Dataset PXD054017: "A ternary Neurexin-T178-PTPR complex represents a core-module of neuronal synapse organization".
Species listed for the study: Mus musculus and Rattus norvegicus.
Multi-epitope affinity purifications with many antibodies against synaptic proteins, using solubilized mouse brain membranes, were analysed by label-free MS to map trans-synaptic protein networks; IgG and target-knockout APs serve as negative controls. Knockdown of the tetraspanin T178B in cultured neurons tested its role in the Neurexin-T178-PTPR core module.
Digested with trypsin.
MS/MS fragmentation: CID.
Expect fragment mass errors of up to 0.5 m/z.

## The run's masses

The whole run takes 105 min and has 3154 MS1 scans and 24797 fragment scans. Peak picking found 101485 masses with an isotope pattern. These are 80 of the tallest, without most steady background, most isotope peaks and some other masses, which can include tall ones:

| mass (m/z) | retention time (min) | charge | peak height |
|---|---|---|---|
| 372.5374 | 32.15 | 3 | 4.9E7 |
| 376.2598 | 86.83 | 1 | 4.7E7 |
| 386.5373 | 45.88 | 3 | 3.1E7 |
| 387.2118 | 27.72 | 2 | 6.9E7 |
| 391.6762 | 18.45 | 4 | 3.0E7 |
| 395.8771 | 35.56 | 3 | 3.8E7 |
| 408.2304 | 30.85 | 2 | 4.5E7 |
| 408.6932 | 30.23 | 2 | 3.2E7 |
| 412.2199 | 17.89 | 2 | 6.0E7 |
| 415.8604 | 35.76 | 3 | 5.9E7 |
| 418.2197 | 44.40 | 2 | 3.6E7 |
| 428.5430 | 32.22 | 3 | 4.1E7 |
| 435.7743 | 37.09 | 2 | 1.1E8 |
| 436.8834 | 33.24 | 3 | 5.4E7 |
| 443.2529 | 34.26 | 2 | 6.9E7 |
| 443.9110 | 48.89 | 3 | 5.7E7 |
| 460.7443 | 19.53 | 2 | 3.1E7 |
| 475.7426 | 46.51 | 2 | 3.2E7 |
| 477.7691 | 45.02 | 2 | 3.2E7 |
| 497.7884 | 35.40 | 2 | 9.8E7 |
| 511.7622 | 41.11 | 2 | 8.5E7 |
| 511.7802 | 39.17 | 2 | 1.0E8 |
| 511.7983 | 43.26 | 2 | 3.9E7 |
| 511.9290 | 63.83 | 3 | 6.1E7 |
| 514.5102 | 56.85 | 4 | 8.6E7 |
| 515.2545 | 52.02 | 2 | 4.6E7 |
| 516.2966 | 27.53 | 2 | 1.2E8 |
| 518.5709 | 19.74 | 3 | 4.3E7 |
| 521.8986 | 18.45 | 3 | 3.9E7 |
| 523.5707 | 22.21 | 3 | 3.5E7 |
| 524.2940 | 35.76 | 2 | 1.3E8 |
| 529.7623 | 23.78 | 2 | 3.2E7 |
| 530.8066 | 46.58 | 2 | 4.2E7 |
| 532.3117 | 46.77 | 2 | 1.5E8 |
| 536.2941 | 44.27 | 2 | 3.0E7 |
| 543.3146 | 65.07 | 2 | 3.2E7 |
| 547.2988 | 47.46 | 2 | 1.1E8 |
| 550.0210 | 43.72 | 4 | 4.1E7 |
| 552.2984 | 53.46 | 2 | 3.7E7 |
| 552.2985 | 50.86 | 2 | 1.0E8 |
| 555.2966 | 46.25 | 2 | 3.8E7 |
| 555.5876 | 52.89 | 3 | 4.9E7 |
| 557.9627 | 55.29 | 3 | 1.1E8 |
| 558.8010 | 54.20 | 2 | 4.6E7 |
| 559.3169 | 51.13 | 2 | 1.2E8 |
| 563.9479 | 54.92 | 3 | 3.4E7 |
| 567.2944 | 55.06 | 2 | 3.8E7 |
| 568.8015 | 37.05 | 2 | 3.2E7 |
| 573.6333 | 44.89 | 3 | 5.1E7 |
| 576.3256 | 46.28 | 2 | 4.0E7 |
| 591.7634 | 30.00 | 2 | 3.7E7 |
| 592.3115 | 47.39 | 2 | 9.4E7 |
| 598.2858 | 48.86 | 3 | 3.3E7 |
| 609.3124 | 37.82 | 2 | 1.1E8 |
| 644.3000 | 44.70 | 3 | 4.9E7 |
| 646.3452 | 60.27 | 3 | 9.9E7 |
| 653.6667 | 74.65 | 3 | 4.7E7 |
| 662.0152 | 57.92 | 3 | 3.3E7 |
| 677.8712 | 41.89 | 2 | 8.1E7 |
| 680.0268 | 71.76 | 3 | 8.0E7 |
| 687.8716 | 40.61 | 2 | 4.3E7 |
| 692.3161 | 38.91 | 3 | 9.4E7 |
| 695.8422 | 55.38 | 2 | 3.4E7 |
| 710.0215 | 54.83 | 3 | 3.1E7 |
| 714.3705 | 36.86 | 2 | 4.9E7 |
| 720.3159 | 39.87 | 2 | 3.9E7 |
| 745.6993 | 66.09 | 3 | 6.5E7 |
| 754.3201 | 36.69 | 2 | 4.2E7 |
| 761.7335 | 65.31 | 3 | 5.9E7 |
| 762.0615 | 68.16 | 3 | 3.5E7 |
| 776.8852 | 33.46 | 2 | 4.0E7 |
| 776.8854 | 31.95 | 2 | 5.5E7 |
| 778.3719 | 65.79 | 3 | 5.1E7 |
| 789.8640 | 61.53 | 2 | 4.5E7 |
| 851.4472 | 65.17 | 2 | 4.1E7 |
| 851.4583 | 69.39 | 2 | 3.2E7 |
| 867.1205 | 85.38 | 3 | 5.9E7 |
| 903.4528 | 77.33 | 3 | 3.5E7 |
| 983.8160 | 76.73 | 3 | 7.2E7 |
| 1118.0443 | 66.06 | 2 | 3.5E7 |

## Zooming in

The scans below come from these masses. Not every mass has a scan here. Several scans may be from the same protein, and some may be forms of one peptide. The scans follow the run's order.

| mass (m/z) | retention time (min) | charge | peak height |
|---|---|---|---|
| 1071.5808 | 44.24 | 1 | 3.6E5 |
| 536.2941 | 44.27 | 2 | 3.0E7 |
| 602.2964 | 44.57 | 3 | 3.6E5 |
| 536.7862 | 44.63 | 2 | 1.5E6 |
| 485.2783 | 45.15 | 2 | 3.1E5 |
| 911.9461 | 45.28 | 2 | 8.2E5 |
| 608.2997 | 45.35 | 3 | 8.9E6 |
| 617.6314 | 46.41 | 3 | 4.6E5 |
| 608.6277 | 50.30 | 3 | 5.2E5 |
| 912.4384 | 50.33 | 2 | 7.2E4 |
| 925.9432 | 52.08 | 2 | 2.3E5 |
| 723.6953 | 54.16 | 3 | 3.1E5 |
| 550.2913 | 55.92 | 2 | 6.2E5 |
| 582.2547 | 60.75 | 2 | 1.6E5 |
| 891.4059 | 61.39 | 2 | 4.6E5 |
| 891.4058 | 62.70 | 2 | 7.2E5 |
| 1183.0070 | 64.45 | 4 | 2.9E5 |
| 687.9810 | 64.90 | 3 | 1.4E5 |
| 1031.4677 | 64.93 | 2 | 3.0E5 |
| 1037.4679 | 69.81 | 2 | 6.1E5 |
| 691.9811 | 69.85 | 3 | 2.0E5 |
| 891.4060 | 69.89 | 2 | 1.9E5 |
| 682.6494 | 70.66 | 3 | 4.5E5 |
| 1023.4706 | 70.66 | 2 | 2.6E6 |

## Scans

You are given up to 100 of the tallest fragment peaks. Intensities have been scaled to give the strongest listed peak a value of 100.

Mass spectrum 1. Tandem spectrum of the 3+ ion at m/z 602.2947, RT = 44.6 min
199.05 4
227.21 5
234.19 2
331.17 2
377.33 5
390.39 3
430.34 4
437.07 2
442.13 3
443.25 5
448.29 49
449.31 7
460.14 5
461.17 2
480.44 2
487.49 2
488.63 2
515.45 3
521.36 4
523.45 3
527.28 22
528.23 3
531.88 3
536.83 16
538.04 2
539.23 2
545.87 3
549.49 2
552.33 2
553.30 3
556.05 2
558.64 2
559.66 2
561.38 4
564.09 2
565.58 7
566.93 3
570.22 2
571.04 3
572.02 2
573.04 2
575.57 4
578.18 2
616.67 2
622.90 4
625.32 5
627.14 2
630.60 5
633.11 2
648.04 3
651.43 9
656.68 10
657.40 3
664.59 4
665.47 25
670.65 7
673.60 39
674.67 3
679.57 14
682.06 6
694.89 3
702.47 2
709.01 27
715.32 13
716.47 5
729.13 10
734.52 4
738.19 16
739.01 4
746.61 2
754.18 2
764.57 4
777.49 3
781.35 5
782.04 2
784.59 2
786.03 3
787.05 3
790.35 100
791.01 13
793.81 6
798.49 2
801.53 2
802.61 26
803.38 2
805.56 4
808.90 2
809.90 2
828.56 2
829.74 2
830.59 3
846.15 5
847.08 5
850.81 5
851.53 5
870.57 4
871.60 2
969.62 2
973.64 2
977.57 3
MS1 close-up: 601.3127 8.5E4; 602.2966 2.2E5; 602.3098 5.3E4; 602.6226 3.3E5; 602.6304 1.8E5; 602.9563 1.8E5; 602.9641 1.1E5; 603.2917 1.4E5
Rank 1: NSEEPYKEID(-18.01)GIATTR (80%) or none of these (20%)
Peak annotations: y3 = 377.33; y4 = 448.29; y5 = 561.38; y7 = 715.32; y8 = 828.56; y12(2+) = 673.60; y13(2+) = 738.19; y14(2+) = 802.61; b3 = 331.17; b4 = 460.14; b12(2+) = 679.57; y13-18(2+) = 729.13; b9-18(2+) = 536.83; y4 iso1 = 449.31; y7 iso1 = 716.47

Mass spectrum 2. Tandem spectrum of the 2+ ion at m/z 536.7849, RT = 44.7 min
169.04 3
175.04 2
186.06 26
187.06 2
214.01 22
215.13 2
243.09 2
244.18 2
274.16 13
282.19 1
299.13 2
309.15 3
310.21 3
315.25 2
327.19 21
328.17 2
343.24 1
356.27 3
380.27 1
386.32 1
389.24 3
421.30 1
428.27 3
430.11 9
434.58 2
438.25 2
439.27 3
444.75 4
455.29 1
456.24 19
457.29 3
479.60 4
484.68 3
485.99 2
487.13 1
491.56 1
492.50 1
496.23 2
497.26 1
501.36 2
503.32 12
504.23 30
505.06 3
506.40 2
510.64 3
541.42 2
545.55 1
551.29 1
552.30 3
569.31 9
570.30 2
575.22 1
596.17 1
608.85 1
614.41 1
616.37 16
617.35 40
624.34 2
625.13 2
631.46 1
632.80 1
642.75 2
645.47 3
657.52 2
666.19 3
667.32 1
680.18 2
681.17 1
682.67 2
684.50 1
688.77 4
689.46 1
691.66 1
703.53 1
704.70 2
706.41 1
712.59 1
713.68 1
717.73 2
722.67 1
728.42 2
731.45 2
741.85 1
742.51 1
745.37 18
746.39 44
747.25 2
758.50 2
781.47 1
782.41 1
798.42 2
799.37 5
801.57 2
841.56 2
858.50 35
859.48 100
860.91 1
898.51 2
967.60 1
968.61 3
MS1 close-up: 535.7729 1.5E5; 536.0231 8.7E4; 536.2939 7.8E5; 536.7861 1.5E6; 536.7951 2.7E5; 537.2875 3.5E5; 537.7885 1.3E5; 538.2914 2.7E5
Rank 1: NVLELN(+0.98)DVR (99%)
Peak annotations: y2 = 274.16; y3 = 389.24; y4 = 504.23; y5 = 617.35; y6 = 746.39; y7 = 859.48; y7(2+) = 430.11; b2 = 214.01; b3 = 327.19; b4 = 456.24; b5 = 569.31; b7 = 799.37; y6-18 = 728.42; b3-17 = 310.21; b4-18 = 438.25; b4-17 = 439.27; b5-17 = 552.30; a2 = 186.06; a4 = 428.27; b4 iso1 = 457.29; y4 iso1 = 505.06; b5 iso1 = 570.30; y6 iso1 = 747.25

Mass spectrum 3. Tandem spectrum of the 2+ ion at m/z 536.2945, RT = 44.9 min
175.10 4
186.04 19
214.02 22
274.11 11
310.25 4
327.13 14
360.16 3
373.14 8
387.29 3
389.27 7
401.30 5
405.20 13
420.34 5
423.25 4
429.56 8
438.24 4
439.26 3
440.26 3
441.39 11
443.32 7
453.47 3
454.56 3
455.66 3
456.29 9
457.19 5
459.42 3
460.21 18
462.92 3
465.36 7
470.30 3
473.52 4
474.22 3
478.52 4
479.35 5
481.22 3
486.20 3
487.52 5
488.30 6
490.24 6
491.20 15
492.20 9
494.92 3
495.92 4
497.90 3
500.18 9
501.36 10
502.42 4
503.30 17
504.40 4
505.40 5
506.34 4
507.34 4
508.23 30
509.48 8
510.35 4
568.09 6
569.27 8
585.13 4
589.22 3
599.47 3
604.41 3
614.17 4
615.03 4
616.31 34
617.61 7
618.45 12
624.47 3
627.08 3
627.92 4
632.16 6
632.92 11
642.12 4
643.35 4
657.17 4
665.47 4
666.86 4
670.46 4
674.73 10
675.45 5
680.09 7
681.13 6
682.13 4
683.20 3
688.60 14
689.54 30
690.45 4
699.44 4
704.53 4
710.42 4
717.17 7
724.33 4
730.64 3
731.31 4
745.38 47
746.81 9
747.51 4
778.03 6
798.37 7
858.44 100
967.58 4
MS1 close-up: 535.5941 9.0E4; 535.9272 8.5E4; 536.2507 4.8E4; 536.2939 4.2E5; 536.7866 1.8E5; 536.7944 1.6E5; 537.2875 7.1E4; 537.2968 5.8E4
Against scan 2, this peptide measures about 0.98 Da lighter. Recurring here: that scan's b2, b3, b4, b5, y2 and y3.
Rank 1: NVLELNDVR (99%)
Peak annotations: y1 = 175.10; y2 = 274.11; y3 = 389.27; y4 = 503.30; y5 = 616.31; y6 = 745.38; y7 = 858.44; b2 = 214.02; b3 = 327.13; b4 = 456.29; b5 = 569.27; b7 = 798.37; b3-17 = 310.25; b4-18 = 438.24; a2 = 186.04; y4 iso1 = 504.40

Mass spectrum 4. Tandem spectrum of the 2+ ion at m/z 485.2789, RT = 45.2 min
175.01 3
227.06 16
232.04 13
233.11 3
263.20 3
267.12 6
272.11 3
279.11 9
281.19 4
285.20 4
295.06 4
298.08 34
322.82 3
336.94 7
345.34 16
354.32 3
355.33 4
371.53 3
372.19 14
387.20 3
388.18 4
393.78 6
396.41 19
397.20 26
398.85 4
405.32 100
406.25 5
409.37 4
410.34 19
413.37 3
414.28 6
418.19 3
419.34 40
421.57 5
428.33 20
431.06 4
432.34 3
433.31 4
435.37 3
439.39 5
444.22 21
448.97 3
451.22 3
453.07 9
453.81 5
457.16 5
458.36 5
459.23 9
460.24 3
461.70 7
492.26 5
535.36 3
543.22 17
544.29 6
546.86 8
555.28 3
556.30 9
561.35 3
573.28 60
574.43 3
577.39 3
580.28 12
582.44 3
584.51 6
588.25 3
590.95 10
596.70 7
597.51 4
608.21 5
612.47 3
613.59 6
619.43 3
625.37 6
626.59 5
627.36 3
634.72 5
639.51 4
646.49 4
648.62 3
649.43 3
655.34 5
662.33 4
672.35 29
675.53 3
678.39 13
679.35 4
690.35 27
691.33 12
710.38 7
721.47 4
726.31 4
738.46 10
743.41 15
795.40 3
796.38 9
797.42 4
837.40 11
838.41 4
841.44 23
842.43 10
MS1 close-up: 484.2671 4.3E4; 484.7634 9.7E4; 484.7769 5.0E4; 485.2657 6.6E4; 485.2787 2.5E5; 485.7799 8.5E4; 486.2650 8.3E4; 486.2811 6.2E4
Rank 1: (+27.99)-VVAVNNIGR (85%) or none of these (15%)
Peak annotations: y1 = 175.01; y2 = 232.04; y4 = 459.23; y5 = 573.28; y6 = 672.35; y7 = 743.41; y7(2+) = 372.19; y8 = 842.43; b2 = 227.06; b3 = 298.08; b4 = 397.20; b6 = 625.37; b7 = 738.46; b8 = 795.40; y6-17 = 655.34; y7-17 = 726.31; y4 iso1 = 460.24; y5 iso1 = 574.43

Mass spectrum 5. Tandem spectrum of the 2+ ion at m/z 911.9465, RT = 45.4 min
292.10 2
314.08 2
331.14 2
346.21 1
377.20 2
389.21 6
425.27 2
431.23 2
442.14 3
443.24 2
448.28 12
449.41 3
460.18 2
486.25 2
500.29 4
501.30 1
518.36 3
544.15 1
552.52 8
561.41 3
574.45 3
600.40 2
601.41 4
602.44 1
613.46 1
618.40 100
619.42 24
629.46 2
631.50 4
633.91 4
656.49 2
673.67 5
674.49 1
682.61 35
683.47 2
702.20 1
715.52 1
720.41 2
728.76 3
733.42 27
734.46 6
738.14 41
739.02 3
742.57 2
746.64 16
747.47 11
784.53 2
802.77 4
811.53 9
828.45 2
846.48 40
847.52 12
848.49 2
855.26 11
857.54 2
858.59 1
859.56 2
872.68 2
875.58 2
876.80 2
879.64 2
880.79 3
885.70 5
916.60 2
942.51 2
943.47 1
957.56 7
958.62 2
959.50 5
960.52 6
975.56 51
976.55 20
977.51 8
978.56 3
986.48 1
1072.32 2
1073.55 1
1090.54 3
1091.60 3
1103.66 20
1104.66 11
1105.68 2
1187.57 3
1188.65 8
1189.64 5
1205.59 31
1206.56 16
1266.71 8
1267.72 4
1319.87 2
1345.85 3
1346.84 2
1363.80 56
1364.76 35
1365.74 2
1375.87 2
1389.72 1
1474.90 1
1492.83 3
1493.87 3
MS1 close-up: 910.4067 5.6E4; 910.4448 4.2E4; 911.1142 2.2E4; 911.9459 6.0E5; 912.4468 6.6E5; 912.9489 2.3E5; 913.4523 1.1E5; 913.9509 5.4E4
Rank 1: NSEEPYKEIDGIATTR (99%)
Peak annotations: y3 = 377.20; y4 = 448.28; y5 = 561.41; y6 = 618.40; y7 = 733.42; y8 = 846.48; y9 = 975.56; y10 = 1103.66; y10(2+) = 552.52; y11 = 1266.71; y11(2+) = 633.91; y12 = 1363.80; y12(2+) = 682.61; y13 = 1492.83; y14(2+) = 811.53; y15(2+) = 855.26; b3 = 331.14; b8 = 977.51; b9 = 1090.54; b10 = 1205.59; y4-17 = 431.23; y6-18 = 600.40; y6-17 = 601.41; y9-18 = 957.56; y13-18(2+) = 738.14; b4-18 = 442.14; b8-18 = 959.50; b8-17 = 960.52; b10-18 = 1187.57; b10-17 = 1188.65; y4 iso1 = 449.41; y6-17 iso1 = 602.44; y6 iso1 = 619.42; y7 iso1 = 734.46; y8 iso1 = 847.52; y9 iso1 = 976.55; b8 iso1 = 978.56; y10 iso1 = 1104.66; b10-17 iso1 = 1189.64; b10 iso1 = 1206.56; y11 iso1 = 1267.72; y12 iso1 = 1364.76; y13 iso1 = 1493.87

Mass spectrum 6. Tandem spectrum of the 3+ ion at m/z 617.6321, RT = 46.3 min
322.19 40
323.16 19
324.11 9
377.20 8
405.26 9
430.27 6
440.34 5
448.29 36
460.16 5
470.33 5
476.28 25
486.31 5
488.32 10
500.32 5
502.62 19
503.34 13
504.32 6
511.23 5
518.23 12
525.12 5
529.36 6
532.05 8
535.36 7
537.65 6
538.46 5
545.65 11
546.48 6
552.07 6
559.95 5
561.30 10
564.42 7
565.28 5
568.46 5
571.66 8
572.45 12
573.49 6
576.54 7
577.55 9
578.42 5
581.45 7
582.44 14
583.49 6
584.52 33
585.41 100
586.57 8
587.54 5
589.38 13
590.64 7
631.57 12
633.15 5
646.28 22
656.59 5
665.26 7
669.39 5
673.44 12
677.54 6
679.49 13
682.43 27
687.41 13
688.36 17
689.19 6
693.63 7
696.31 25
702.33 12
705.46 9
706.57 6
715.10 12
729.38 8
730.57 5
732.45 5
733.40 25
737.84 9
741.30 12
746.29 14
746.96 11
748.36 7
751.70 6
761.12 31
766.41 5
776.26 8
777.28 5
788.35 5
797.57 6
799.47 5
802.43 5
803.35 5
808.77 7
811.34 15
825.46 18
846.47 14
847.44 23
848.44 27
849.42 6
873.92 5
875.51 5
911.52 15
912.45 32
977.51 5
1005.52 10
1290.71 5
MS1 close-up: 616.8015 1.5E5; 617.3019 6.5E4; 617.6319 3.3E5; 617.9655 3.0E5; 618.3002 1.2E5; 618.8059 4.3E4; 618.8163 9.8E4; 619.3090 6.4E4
Relative to scan 5, this peptide measures about 28.00 Da heavier. Shared peaks include that scan's y3, y4, y5, y7, y8, y12(2+) and y14(2+). Shifted by that mass: scan 5's b8 to 1005.52.
Rank 1: (+27.99)-NSEEPYKEIDGIATTR (65%) or NS(+27.99)EEPYKEIDGIATTR (15%) or none of these (20%)
Too few site-determining ions to place the modification firmly.
Peak annotations (first sequence): y3 = 377.20; y4 = 448.29; y5 = 561.30; y7 = 733.40; y8 = 846.47; y12(2+) = 682.43; y13(2+) = 746.96; y14(2+) = 811.34; b5 = 585.41; b6 = 748.36; b8 = 1005.52; b8(2+) = 503.34; b9(2+) = 559.95; b11 = 1290.71; b12(2+) = 702.33; b14(2+) = 788.35; y4-18 = 430.27; a7 = 848.44; y9(2+) or b4 = 488.32; b5 iso1 = 586.57

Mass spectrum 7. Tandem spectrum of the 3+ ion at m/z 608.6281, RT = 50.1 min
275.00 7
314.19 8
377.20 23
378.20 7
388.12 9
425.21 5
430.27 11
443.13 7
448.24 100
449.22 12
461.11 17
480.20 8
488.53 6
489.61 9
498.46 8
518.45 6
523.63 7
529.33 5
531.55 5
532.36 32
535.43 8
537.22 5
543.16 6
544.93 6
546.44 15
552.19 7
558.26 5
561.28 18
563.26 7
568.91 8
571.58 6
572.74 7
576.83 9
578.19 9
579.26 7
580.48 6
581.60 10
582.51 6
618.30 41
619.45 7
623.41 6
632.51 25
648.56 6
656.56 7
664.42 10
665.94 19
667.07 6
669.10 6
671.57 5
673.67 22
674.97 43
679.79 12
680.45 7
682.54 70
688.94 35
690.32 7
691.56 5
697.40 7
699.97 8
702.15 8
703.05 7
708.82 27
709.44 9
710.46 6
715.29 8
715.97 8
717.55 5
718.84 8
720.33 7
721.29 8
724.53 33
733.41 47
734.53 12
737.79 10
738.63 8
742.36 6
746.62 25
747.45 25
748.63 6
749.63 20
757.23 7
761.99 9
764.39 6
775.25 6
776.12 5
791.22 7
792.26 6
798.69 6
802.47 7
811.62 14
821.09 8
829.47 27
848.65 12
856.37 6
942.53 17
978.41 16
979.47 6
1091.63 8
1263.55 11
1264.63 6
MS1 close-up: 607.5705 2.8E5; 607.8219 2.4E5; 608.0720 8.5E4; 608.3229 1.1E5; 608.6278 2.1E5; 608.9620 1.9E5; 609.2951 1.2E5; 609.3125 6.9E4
Compared with scan 5, this peptide measures about 0.98 Da heavier. Recurring here: scan 5's y3, y4, y5, y6, y7, y12(2+) and y14(2+).
Rank 1: N(+0.98)SEEPYKEIDGIATTR (95%)
Peak annotations: y3 = 377.20; y4 = 448.24; y5 = 561.28; y6 = 618.30; y7 = 733.41; y12(2+) = 682.54; y13(3+) = 498.46; y14(2+) = 811.62; b4 = 461.11; b5 = 558.26; b6 = 721.29; b7(2+) = 425.21; b8 = 978.41; b8(2+) = 489.61; b9(2+) = 546.44; b11 = 1263.55; b11(2+) = 632.51; b12(2+) = 688.94; b13(2+) = 724.53; y4-18 = 430.27; y8-17 = 829.47; b4-18 = 443.13; b12-18(2+) = 679.79; b13-18(2+) or y7-18 = 715.29; y3 iso1 = 378.20; y4 iso1 = 449.22; y6 iso1 = 619.45; y7 iso1 = 734.53; b8 iso1 = 979.47; b11 iso1 = 1264.63

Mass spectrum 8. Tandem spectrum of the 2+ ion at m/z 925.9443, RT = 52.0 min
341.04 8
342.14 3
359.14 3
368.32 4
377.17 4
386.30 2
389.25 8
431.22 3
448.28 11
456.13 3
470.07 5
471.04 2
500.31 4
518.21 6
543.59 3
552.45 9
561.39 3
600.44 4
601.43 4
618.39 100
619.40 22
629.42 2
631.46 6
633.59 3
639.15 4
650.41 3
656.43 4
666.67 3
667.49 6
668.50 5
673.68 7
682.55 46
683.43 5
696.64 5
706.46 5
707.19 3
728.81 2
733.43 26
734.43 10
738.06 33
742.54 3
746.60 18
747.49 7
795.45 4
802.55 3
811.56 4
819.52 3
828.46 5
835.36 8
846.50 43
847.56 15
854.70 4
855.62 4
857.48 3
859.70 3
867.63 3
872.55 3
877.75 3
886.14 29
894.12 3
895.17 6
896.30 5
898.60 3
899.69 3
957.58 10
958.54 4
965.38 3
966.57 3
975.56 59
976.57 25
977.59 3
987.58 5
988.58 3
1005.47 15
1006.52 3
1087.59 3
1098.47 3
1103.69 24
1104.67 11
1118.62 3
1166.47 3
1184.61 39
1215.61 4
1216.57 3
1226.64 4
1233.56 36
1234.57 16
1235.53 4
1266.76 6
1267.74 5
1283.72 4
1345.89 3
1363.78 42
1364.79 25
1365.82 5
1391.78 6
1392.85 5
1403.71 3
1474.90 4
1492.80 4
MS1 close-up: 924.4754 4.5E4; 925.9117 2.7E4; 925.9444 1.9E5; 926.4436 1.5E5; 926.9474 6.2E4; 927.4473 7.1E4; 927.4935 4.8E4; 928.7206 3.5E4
Rank 1: (+27.99)-NSEEPYKEIDGIATTR (45%) or NS(+27.99)EEPYKEIDGIATTR (35%) or none of these (20%)
Too few site-determining ions to place the modification firmly.
Peak annotations (first sequence): y3 = 377.17; y4 = 448.28; y5 = 561.39; y6 = 618.39; y7 = 733.43; y8 = 846.50; y9 = 975.56; y10 = 1103.69; y10(2+) = 552.45; y11 = 1266.76; y12 = 1363.78; y12(2+) = 682.55; y13 = 1492.80; b3 = 359.14; b8 = 1005.47; b9 = 1118.62; b10 = 1233.56; b12 = 1403.71; y6-18 = 600.44; y6-17 = 601.43; y8-18 = 828.46; y9-18 = 957.58; b10-18 = 1215.61; b13(2+) or y13-18(2+) = 738.06; y6 iso1 = 619.40; y7 iso1 = 734.43; y8 iso1 = 847.56; y9 iso1 = 976.57; b8 iso1 = 1006.52; y10 iso1 = 1104.67; b10 iso1 = 1234.57; y11 iso1 = 1267.74; y12 iso1 = 1364.79

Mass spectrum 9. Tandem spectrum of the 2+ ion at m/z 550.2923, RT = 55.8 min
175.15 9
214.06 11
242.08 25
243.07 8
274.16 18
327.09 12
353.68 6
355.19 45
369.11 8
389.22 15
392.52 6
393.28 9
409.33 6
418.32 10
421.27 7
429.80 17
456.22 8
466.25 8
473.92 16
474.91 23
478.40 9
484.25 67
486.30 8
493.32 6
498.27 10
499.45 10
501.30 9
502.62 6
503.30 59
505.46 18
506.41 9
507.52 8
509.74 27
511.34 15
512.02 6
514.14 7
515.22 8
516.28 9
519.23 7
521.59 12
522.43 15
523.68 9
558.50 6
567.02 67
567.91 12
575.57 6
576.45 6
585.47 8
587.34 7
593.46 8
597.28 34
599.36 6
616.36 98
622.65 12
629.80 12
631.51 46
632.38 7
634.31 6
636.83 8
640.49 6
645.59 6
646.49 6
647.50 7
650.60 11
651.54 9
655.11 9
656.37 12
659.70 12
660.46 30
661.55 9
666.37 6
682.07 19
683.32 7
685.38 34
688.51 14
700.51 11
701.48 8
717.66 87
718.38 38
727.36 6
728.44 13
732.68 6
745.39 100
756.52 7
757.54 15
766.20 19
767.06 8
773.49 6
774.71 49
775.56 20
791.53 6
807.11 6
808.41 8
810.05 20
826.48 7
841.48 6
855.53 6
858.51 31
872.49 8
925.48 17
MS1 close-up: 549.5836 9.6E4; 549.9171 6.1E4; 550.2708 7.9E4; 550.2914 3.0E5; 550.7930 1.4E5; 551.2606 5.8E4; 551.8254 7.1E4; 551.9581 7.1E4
Relative to scan 3, the neutral mass is about 28.00 Da heavier. The peaks in common include scan 3's y1, y2, y3, y4, y5, y6 and y7. Moved by the same mass: that scan's b2 to 242.08, b3 to 355.19, b4 to 484.25, b5 to 597.28, b7 to 826.48.
Rank 1: (+27.99)-NVLELNDVR (90%)
Peak annotations: y1 = 175.15; y2 = 274.16; y3 = 389.22; y4 = 503.30; y5 = 616.36; y6 = 745.39; y7 = 858.51; y7(2+) = 429.80; b2 = 242.08; b3 = 355.19; b4 = 484.25; b5 = 597.28; b7 = 826.48; b8 = 925.48; y5-17 = 599.36; y6-18 = 727.36; y7-17 = 841.48; b4-18 = 466.25; b7-18 = 808.41; a2 = 214.06

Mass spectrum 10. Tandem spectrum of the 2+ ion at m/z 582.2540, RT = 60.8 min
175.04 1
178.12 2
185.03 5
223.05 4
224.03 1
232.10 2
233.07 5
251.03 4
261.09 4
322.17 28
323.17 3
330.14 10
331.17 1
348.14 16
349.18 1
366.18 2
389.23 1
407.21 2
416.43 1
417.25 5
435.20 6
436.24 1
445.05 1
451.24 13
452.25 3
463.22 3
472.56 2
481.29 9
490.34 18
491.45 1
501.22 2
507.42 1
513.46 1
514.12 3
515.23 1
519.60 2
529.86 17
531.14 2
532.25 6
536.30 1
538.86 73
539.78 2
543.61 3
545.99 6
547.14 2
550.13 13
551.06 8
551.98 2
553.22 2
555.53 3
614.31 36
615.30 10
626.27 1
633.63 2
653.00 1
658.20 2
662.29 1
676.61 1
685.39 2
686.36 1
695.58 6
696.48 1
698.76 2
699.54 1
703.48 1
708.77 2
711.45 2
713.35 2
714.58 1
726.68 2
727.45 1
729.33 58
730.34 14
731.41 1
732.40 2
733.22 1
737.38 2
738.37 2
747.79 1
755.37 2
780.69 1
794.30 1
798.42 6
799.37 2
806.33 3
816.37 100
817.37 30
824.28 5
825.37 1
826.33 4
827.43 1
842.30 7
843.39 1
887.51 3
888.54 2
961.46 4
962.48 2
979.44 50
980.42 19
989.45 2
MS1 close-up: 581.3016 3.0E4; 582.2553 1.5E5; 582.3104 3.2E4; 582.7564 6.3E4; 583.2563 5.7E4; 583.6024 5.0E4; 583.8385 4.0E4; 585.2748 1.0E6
Rank 1: SPYSDYEFR (99%)
Peak annotations: y2 = 322.17; y3 = 451.24; y4 = 614.31; y5 = 729.33; y6 = 816.37; y7 = 979.44; y7(2+) = 490.34; y8(2+) = 538.86; b2 = 185.03; b3 = 348.14; b4 = 435.20; b5 = 550.13; b7 = 842.30; y6-18 = 798.42; y7-18(2+) = 481.29; y8-18(2+) = 529.86; b3-18 = 330.14; b4-18 = 417.25; b5-18 = 532.25; b7-18 = 824.28; b4 iso1 = 436.24; y3 iso1 = 452.25; y4 iso1 = 615.30; y5 iso1 = 730.34; y6 iso1 = 817.37; b7-18 iso1 = 825.37; b7 iso1 = 843.39; y7 iso1 = 980.42

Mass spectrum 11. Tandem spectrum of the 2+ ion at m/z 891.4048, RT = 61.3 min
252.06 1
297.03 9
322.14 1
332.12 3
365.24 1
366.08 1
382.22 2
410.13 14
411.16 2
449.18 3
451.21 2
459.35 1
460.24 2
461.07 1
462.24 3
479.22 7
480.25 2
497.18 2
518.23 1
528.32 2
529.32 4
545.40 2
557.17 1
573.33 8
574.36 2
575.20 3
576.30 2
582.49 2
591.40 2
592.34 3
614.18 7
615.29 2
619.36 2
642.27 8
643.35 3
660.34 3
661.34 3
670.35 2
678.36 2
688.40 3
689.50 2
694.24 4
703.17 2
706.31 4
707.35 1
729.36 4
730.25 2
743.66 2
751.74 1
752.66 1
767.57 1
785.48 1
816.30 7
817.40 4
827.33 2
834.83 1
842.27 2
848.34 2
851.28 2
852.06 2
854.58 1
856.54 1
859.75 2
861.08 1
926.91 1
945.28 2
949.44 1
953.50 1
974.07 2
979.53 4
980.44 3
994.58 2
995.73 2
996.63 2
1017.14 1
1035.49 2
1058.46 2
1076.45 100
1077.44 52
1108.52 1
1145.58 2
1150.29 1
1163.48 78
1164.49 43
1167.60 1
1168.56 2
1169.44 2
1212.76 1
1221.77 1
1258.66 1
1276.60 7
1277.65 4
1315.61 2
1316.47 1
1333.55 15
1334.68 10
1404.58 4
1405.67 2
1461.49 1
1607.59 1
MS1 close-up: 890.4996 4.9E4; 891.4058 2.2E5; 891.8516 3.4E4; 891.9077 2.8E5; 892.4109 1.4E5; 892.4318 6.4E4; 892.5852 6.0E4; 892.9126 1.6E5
Relative to scan 10, this peptide measures about 618.30 Da heavier. Recurring here: scan 10's y4, y5, y6 and y7.
Rank 1: (+27.99)-YSVAGLSPYSDYEFR (60%) or YS(+27.99)VAGLSPYSDYEFR (25%) or none of these (15%)
Too few site-determining ions to place the modification firmly.
Peak annotations (first sequence): y4 = 614.18; y5 = 729.36; y6 = 816.30; y7 = 979.53; y8 = 1076.45; y9 = 1163.48; y10 = 1276.60; y11 = 1333.55; y12 = 1404.58; b4 = 449.18; b7 = 706.31; y11-18 = 1315.61; b7-18 = 688.40; a6 = 591.40; a7 = 678.36; y4 iso1 = 615.29; b7 iso1 = 707.35; y5 iso1 = 730.25; y6 iso1 = 817.40; y7 iso1 = 980.44; y8 iso1 = 1077.44; y9 iso1 = 1164.49; y10 iso1 = 1277.65; y11-18 iso1 = 1316.47; y11 iso1 = 1334.68; y12 iso1 = 1405.67

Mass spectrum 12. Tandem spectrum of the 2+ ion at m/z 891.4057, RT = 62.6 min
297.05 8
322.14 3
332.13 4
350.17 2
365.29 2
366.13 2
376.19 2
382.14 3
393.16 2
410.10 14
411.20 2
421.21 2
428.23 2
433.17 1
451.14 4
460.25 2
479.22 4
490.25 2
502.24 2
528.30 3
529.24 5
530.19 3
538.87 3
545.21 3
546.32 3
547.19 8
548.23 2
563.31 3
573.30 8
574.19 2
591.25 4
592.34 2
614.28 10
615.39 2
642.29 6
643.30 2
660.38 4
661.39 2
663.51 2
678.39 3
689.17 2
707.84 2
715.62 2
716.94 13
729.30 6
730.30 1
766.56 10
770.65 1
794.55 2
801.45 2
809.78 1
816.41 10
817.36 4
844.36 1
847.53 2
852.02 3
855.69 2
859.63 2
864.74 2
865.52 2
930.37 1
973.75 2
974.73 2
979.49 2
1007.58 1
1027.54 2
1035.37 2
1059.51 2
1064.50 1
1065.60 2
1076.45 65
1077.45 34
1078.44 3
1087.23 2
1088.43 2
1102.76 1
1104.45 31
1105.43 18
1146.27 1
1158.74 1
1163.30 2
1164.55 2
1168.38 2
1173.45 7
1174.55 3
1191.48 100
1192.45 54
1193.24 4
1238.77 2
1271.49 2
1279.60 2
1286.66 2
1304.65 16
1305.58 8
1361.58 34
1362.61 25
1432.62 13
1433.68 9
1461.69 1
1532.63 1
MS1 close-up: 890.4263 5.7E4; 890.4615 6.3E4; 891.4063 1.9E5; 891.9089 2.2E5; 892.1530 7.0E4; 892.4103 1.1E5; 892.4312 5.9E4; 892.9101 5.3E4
Rank 1: YSVAGLS(+27.99)PYSDYEFR (50%) or YSVAGLSPYS(+27.99)DYEFR (35%) or none of these (15%)
Too few site-determining ions to place the modification firmly.
Peak annotations (first sequence): y3 = 451.14; y4 = 614.28; y5 = 729.30; y6 = 816.41; y7 = 979.49; y7(2+) = 490.25; y8 = 1076.45; y8(2+) = 538.87; y9 = 1191.48; y10 = 1304.65; y11 = 1361.58; y12 = 1432.62; y12(2+) = 716.94; y13(2+) = 766.56; b6 = 591.25; y9-18 = 1173.45; y12-18(2+) = 707.84; b3-18 = 332.13; b6-18 = 573.30; a4 = 393.16; a6 = 563.31; a7 = 678.39; b6-18 iso1 = 574.19; b6 iso1 = 592.34; y4 iso1 = 615.39; y5 iso1 = 730.30; y6 iso1 = 817.36; y8 iso1 = 1077.45; y9 iso1 = 1192.45; y10 iso1 = 1305.58; y11 iso1 = 1362.61; y12 iso1 = 1433.68

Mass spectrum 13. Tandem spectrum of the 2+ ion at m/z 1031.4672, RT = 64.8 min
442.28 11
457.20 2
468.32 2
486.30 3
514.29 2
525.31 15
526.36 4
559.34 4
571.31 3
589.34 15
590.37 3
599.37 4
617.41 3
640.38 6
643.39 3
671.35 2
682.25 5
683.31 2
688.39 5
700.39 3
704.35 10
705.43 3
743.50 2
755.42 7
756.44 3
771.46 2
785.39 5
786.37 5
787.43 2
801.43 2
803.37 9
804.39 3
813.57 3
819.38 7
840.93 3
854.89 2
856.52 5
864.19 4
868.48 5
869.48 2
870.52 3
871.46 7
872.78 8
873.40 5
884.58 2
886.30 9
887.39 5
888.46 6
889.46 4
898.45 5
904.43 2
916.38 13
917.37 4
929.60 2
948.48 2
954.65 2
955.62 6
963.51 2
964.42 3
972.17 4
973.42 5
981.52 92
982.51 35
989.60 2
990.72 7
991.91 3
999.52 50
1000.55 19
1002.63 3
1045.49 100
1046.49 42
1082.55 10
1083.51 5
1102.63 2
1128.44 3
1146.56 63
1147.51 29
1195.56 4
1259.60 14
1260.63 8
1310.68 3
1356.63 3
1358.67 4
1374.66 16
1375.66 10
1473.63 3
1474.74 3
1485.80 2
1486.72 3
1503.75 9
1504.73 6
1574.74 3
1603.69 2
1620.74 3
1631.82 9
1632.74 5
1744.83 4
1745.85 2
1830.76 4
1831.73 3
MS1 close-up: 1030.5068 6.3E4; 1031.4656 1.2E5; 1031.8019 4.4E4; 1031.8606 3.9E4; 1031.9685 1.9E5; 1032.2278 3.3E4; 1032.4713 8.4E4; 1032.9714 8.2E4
Rank 1: WMLGAEDLTPEDDM(+15.99)PIGR (99%)
Peak annotations: y4 = 442.28; y5 = 589.34; y6 = 704.35; y7 = 819.38; y8 = 948.48; y9 = 1045.49; y10 = 1146.56; y11 = 1259.60; y12 = 1374.66; y13 = 1503.75; y14 = 1574.74; y15 = 1631.82; y16 = 1744.83; b5 = 559.34; b6 = 688.39; b7 = 803.37; b8 = 916.38; b12 = 1358.67; b13 = 1473.63; b14 = 1620.74; b16 = 1830.76; y5-18 = 571.31; y7-18 = 801.43; y10-18 = 1128.44; y12-18 = 1356.63; y13-17 = 1486.72; b7-18 = 785.39; b8-18 = 898.45; b9-18 = 999.52; a8 = 888.46; y5 iso1 = 590.37; y6 iso1 = 705.43; b7 iso1 = 804.39; b8 iso1 = 917.37; b9-18 iso1 = 1000.55; y9 iso1 = 1046.49; y10 iso1 = 1147.51; y11 iso1 = 1260.63; y12 iso1 = 1375.66; b13 iso1 = 1474.74; y13 iso1 = 1504.73; y15 iso1 = 1632.74; y16 iso1 = 1745.85; b16 iso1 = 1831.73

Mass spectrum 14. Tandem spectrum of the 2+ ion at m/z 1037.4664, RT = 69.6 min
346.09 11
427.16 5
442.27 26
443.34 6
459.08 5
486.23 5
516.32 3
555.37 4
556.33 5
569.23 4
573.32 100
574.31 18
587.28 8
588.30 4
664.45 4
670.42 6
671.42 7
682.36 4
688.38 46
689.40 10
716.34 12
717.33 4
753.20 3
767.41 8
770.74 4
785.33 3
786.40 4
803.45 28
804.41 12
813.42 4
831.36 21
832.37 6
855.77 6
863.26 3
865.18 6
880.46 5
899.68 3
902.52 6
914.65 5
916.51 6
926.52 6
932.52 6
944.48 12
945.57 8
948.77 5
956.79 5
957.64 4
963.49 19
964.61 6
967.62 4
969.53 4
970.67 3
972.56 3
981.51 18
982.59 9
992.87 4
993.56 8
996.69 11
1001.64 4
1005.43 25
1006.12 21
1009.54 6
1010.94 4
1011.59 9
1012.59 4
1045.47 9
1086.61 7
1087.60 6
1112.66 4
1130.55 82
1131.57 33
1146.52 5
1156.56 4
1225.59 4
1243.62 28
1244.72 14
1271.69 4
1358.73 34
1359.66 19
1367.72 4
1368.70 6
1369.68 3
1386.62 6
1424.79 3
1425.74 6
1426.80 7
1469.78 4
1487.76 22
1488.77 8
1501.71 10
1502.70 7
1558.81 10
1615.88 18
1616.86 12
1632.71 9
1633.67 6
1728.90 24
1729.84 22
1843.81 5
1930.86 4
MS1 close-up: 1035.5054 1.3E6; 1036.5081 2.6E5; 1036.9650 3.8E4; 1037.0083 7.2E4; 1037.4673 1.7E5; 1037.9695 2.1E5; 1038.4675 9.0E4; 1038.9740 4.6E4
Rank 1: (+27.99)-WMLGAEDLTPEDDMPIGR (90%)
Peak annotations: y4 = 442.27; y5 = 573.32; y6 = 688.38; y7 = 803.45; y8 = 932.52; y10 = 1130.55; y11 = 1243.62; y12 = 1358.73; y13 = 1487.76; y14 = 1558.81; y15 = 1615.88; y16 = 1728.90; b2 = 346.09; b4 = 516.32; b5 = 587.28; b6 = 716.34; b7 = 831.36; b8 = 944.48; b9 = 1045.47; b11 = 1271.69; b12 = 1386.62; b13 = 1501.71; b14 = 1632.71; y5-18 = 555.37; y5-17 = 556.33; y6-18 = 670.42; y7-18 = 785.33; y7-17 = 786.40; y9-18 = 1011.59; y11-18 = 1225.59; y13-18 = 1469.78; b5-18 = 569.23; b7-18 = 813.42; b8-18 = 926.52; b12-18 = 1368.70; a8 = 916.51; y4 iso1 = 443.34; y5 iso1 = 574.31; b5 iso1 = 588.30; y6 iso1 = 689.40; b6 iso1 = 717.33; y7 iso1 = 804.41; b7 iso1 = 832.37; b8 iso1 = 945.57; y10 iso1 = 1131.57; y11 iso1 = 1244.72; y12 iso1 = 1359.66; b12-18 iso1 = 1369.68; y13 iso1 = 1488.77; b13 iso1 = 1502.70; y15 iso1 = 1616.86; b14 iso1 = 1633.67

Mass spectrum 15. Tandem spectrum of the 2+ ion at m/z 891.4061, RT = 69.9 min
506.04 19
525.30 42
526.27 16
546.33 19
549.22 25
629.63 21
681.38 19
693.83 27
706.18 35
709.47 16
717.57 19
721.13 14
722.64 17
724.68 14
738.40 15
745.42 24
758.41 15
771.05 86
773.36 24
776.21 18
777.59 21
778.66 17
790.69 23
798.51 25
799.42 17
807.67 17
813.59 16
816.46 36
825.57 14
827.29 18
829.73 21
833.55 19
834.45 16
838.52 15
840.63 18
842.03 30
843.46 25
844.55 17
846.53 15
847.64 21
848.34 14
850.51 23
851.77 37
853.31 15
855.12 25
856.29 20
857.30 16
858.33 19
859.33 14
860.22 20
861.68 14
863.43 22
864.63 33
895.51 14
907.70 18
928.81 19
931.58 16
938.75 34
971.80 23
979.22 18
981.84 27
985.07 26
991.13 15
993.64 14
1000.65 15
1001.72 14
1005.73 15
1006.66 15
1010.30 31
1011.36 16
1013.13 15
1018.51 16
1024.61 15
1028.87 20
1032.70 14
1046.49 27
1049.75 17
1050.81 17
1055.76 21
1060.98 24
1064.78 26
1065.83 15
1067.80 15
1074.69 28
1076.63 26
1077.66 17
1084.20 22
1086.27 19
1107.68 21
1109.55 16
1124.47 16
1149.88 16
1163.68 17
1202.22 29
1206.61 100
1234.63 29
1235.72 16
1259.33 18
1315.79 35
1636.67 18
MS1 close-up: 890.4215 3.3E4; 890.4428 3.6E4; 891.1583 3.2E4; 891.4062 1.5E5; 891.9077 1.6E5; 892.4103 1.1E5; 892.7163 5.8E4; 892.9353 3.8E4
Rank 1: (+27.99)-YSVAGLSPYSDYEFR (35%) or none of these (65%)
Peak annotations: y6 = 816.46; y8 = 1076.63; y9 = 1163.68; b7 = 706.18; y8 iso1 = 1077.66

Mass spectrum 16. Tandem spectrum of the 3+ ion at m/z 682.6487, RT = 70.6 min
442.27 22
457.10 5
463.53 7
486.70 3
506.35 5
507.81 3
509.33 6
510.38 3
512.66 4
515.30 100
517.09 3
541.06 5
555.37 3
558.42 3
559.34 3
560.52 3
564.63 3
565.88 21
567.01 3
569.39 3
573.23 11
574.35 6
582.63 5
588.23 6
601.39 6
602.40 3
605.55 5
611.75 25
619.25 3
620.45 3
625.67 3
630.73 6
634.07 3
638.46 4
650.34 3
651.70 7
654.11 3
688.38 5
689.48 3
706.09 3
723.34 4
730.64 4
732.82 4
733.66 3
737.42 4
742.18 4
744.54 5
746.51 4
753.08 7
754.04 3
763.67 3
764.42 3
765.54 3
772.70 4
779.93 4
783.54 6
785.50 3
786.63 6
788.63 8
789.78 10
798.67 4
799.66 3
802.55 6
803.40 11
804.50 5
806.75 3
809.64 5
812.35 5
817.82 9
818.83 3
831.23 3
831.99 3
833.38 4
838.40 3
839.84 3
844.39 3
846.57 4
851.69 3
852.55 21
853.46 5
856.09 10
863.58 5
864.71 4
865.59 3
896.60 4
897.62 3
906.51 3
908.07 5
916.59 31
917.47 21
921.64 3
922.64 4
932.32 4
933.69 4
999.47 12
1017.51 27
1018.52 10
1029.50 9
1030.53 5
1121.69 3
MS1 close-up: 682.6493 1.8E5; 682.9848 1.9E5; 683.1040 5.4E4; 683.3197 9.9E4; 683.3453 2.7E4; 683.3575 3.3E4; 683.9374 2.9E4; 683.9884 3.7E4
Relative to scan 13, the neutral mass is about 16.00 Da lighter. Shared peaks include scan 13's b8 and y4. Moved by the same mass: scan 13's y5 to 573.23, y9 to 1029.50.
Rank 1: WMLGAEDLTPEDDMPIGR (99%)
Peak annotations: y4 = 442.27; y5 = 573.23; y9 = 1029.50; y9(2+) = 515.30; y10(2+) = 565.88; b8 = 916.59; b9 = 1017.51; y16-18(2+) = 856.09; b9-18 = 999.47; y7 or b7 = 803.40; y5 iso1 = 574.35; b8 iso1 = 917.47; b9 iso1 = 1018.52; y9 iso1 = 1030.53

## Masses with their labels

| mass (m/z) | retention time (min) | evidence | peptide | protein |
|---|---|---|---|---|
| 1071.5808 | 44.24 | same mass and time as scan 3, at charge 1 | NVLELNDVR | Ptprd |
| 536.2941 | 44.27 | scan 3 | NVLELNDVR | Ptprd |
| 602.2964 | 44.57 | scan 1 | NSEEPYKEID(-18.01)GIATTR (uncertain) | Ptprd, if the peptide is right |
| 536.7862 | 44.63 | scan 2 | NVLELN(+0.98)DVR | Ptprd |
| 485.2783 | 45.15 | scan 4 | (+27.99)-VVAVNNIGR | Ptprd |
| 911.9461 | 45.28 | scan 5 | NSEEPYKEIDGIATTR | Ptprd |
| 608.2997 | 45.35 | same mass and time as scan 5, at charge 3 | NSEEPYKEIDGIATTR | Ptprd |
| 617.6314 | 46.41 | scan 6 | (+27.99)-NSEEPYKEIDGIATTR (site uncertain) | Ptprd |
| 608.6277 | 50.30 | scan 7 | N(+0.98)SEEPYKEIDGIATTR | Ptprd |
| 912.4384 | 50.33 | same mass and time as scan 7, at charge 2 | N(+0.98)SEEPYKEIDGIATTR | Ptprd |
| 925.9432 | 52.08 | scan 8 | (+27.99)-NSEEPYKEIDGIATTR (site uncertain) | Ptprd |
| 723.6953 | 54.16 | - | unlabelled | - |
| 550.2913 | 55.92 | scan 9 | (+27.99)-NVLELNDVR | Ptprd |
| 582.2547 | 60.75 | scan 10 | SPYSDYEFR | Ptprd |
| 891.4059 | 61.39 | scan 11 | (+27.99)-YSVAGLSPYSDYEFR (site uncertain) | Ptprd |
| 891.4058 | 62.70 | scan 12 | YSVAGLS(+27.99)PYSDYEFR (site uncertain) | Ptprd |
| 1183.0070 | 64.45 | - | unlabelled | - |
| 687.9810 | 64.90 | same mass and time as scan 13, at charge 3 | WMLGAEDLTPEDDM(+15.99)PIGR | Ptprd |
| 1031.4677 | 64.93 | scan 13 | WMLGAEDLTPEDDM(+15.99)PIGR | Ptprd |
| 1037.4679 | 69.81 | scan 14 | (+27.99)-WMLGAEDLTPEDDMPIGR | Ptprd |
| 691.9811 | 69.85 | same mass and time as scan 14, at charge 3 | (+27.99)-WMLGAEDLTPEDDMPIGR | Ptprd |
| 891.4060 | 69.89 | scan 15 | (+27.99)-YSVAGLSPYSDYEFR (only a guess) | Ptprd, if the peptide is right |
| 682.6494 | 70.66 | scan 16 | WMLGAEDLTPEDDMPIGR | Ptprd |
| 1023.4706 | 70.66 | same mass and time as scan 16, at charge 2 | WMLGAEDLTPEDDMPIGR | Ptprd |

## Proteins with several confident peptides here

- Scans 2, 3, 4, 5, 6, 7, 8, 9, 10, 11, 12, 13, 14 and 16: 6 peptides of Receptor-type tyrosine-protein phosphatase delta (Ptprd, Q64487). These scans cover residues 269-295 and 362-401 of its 1912 residues. Scans 1 and 15 may belong here too.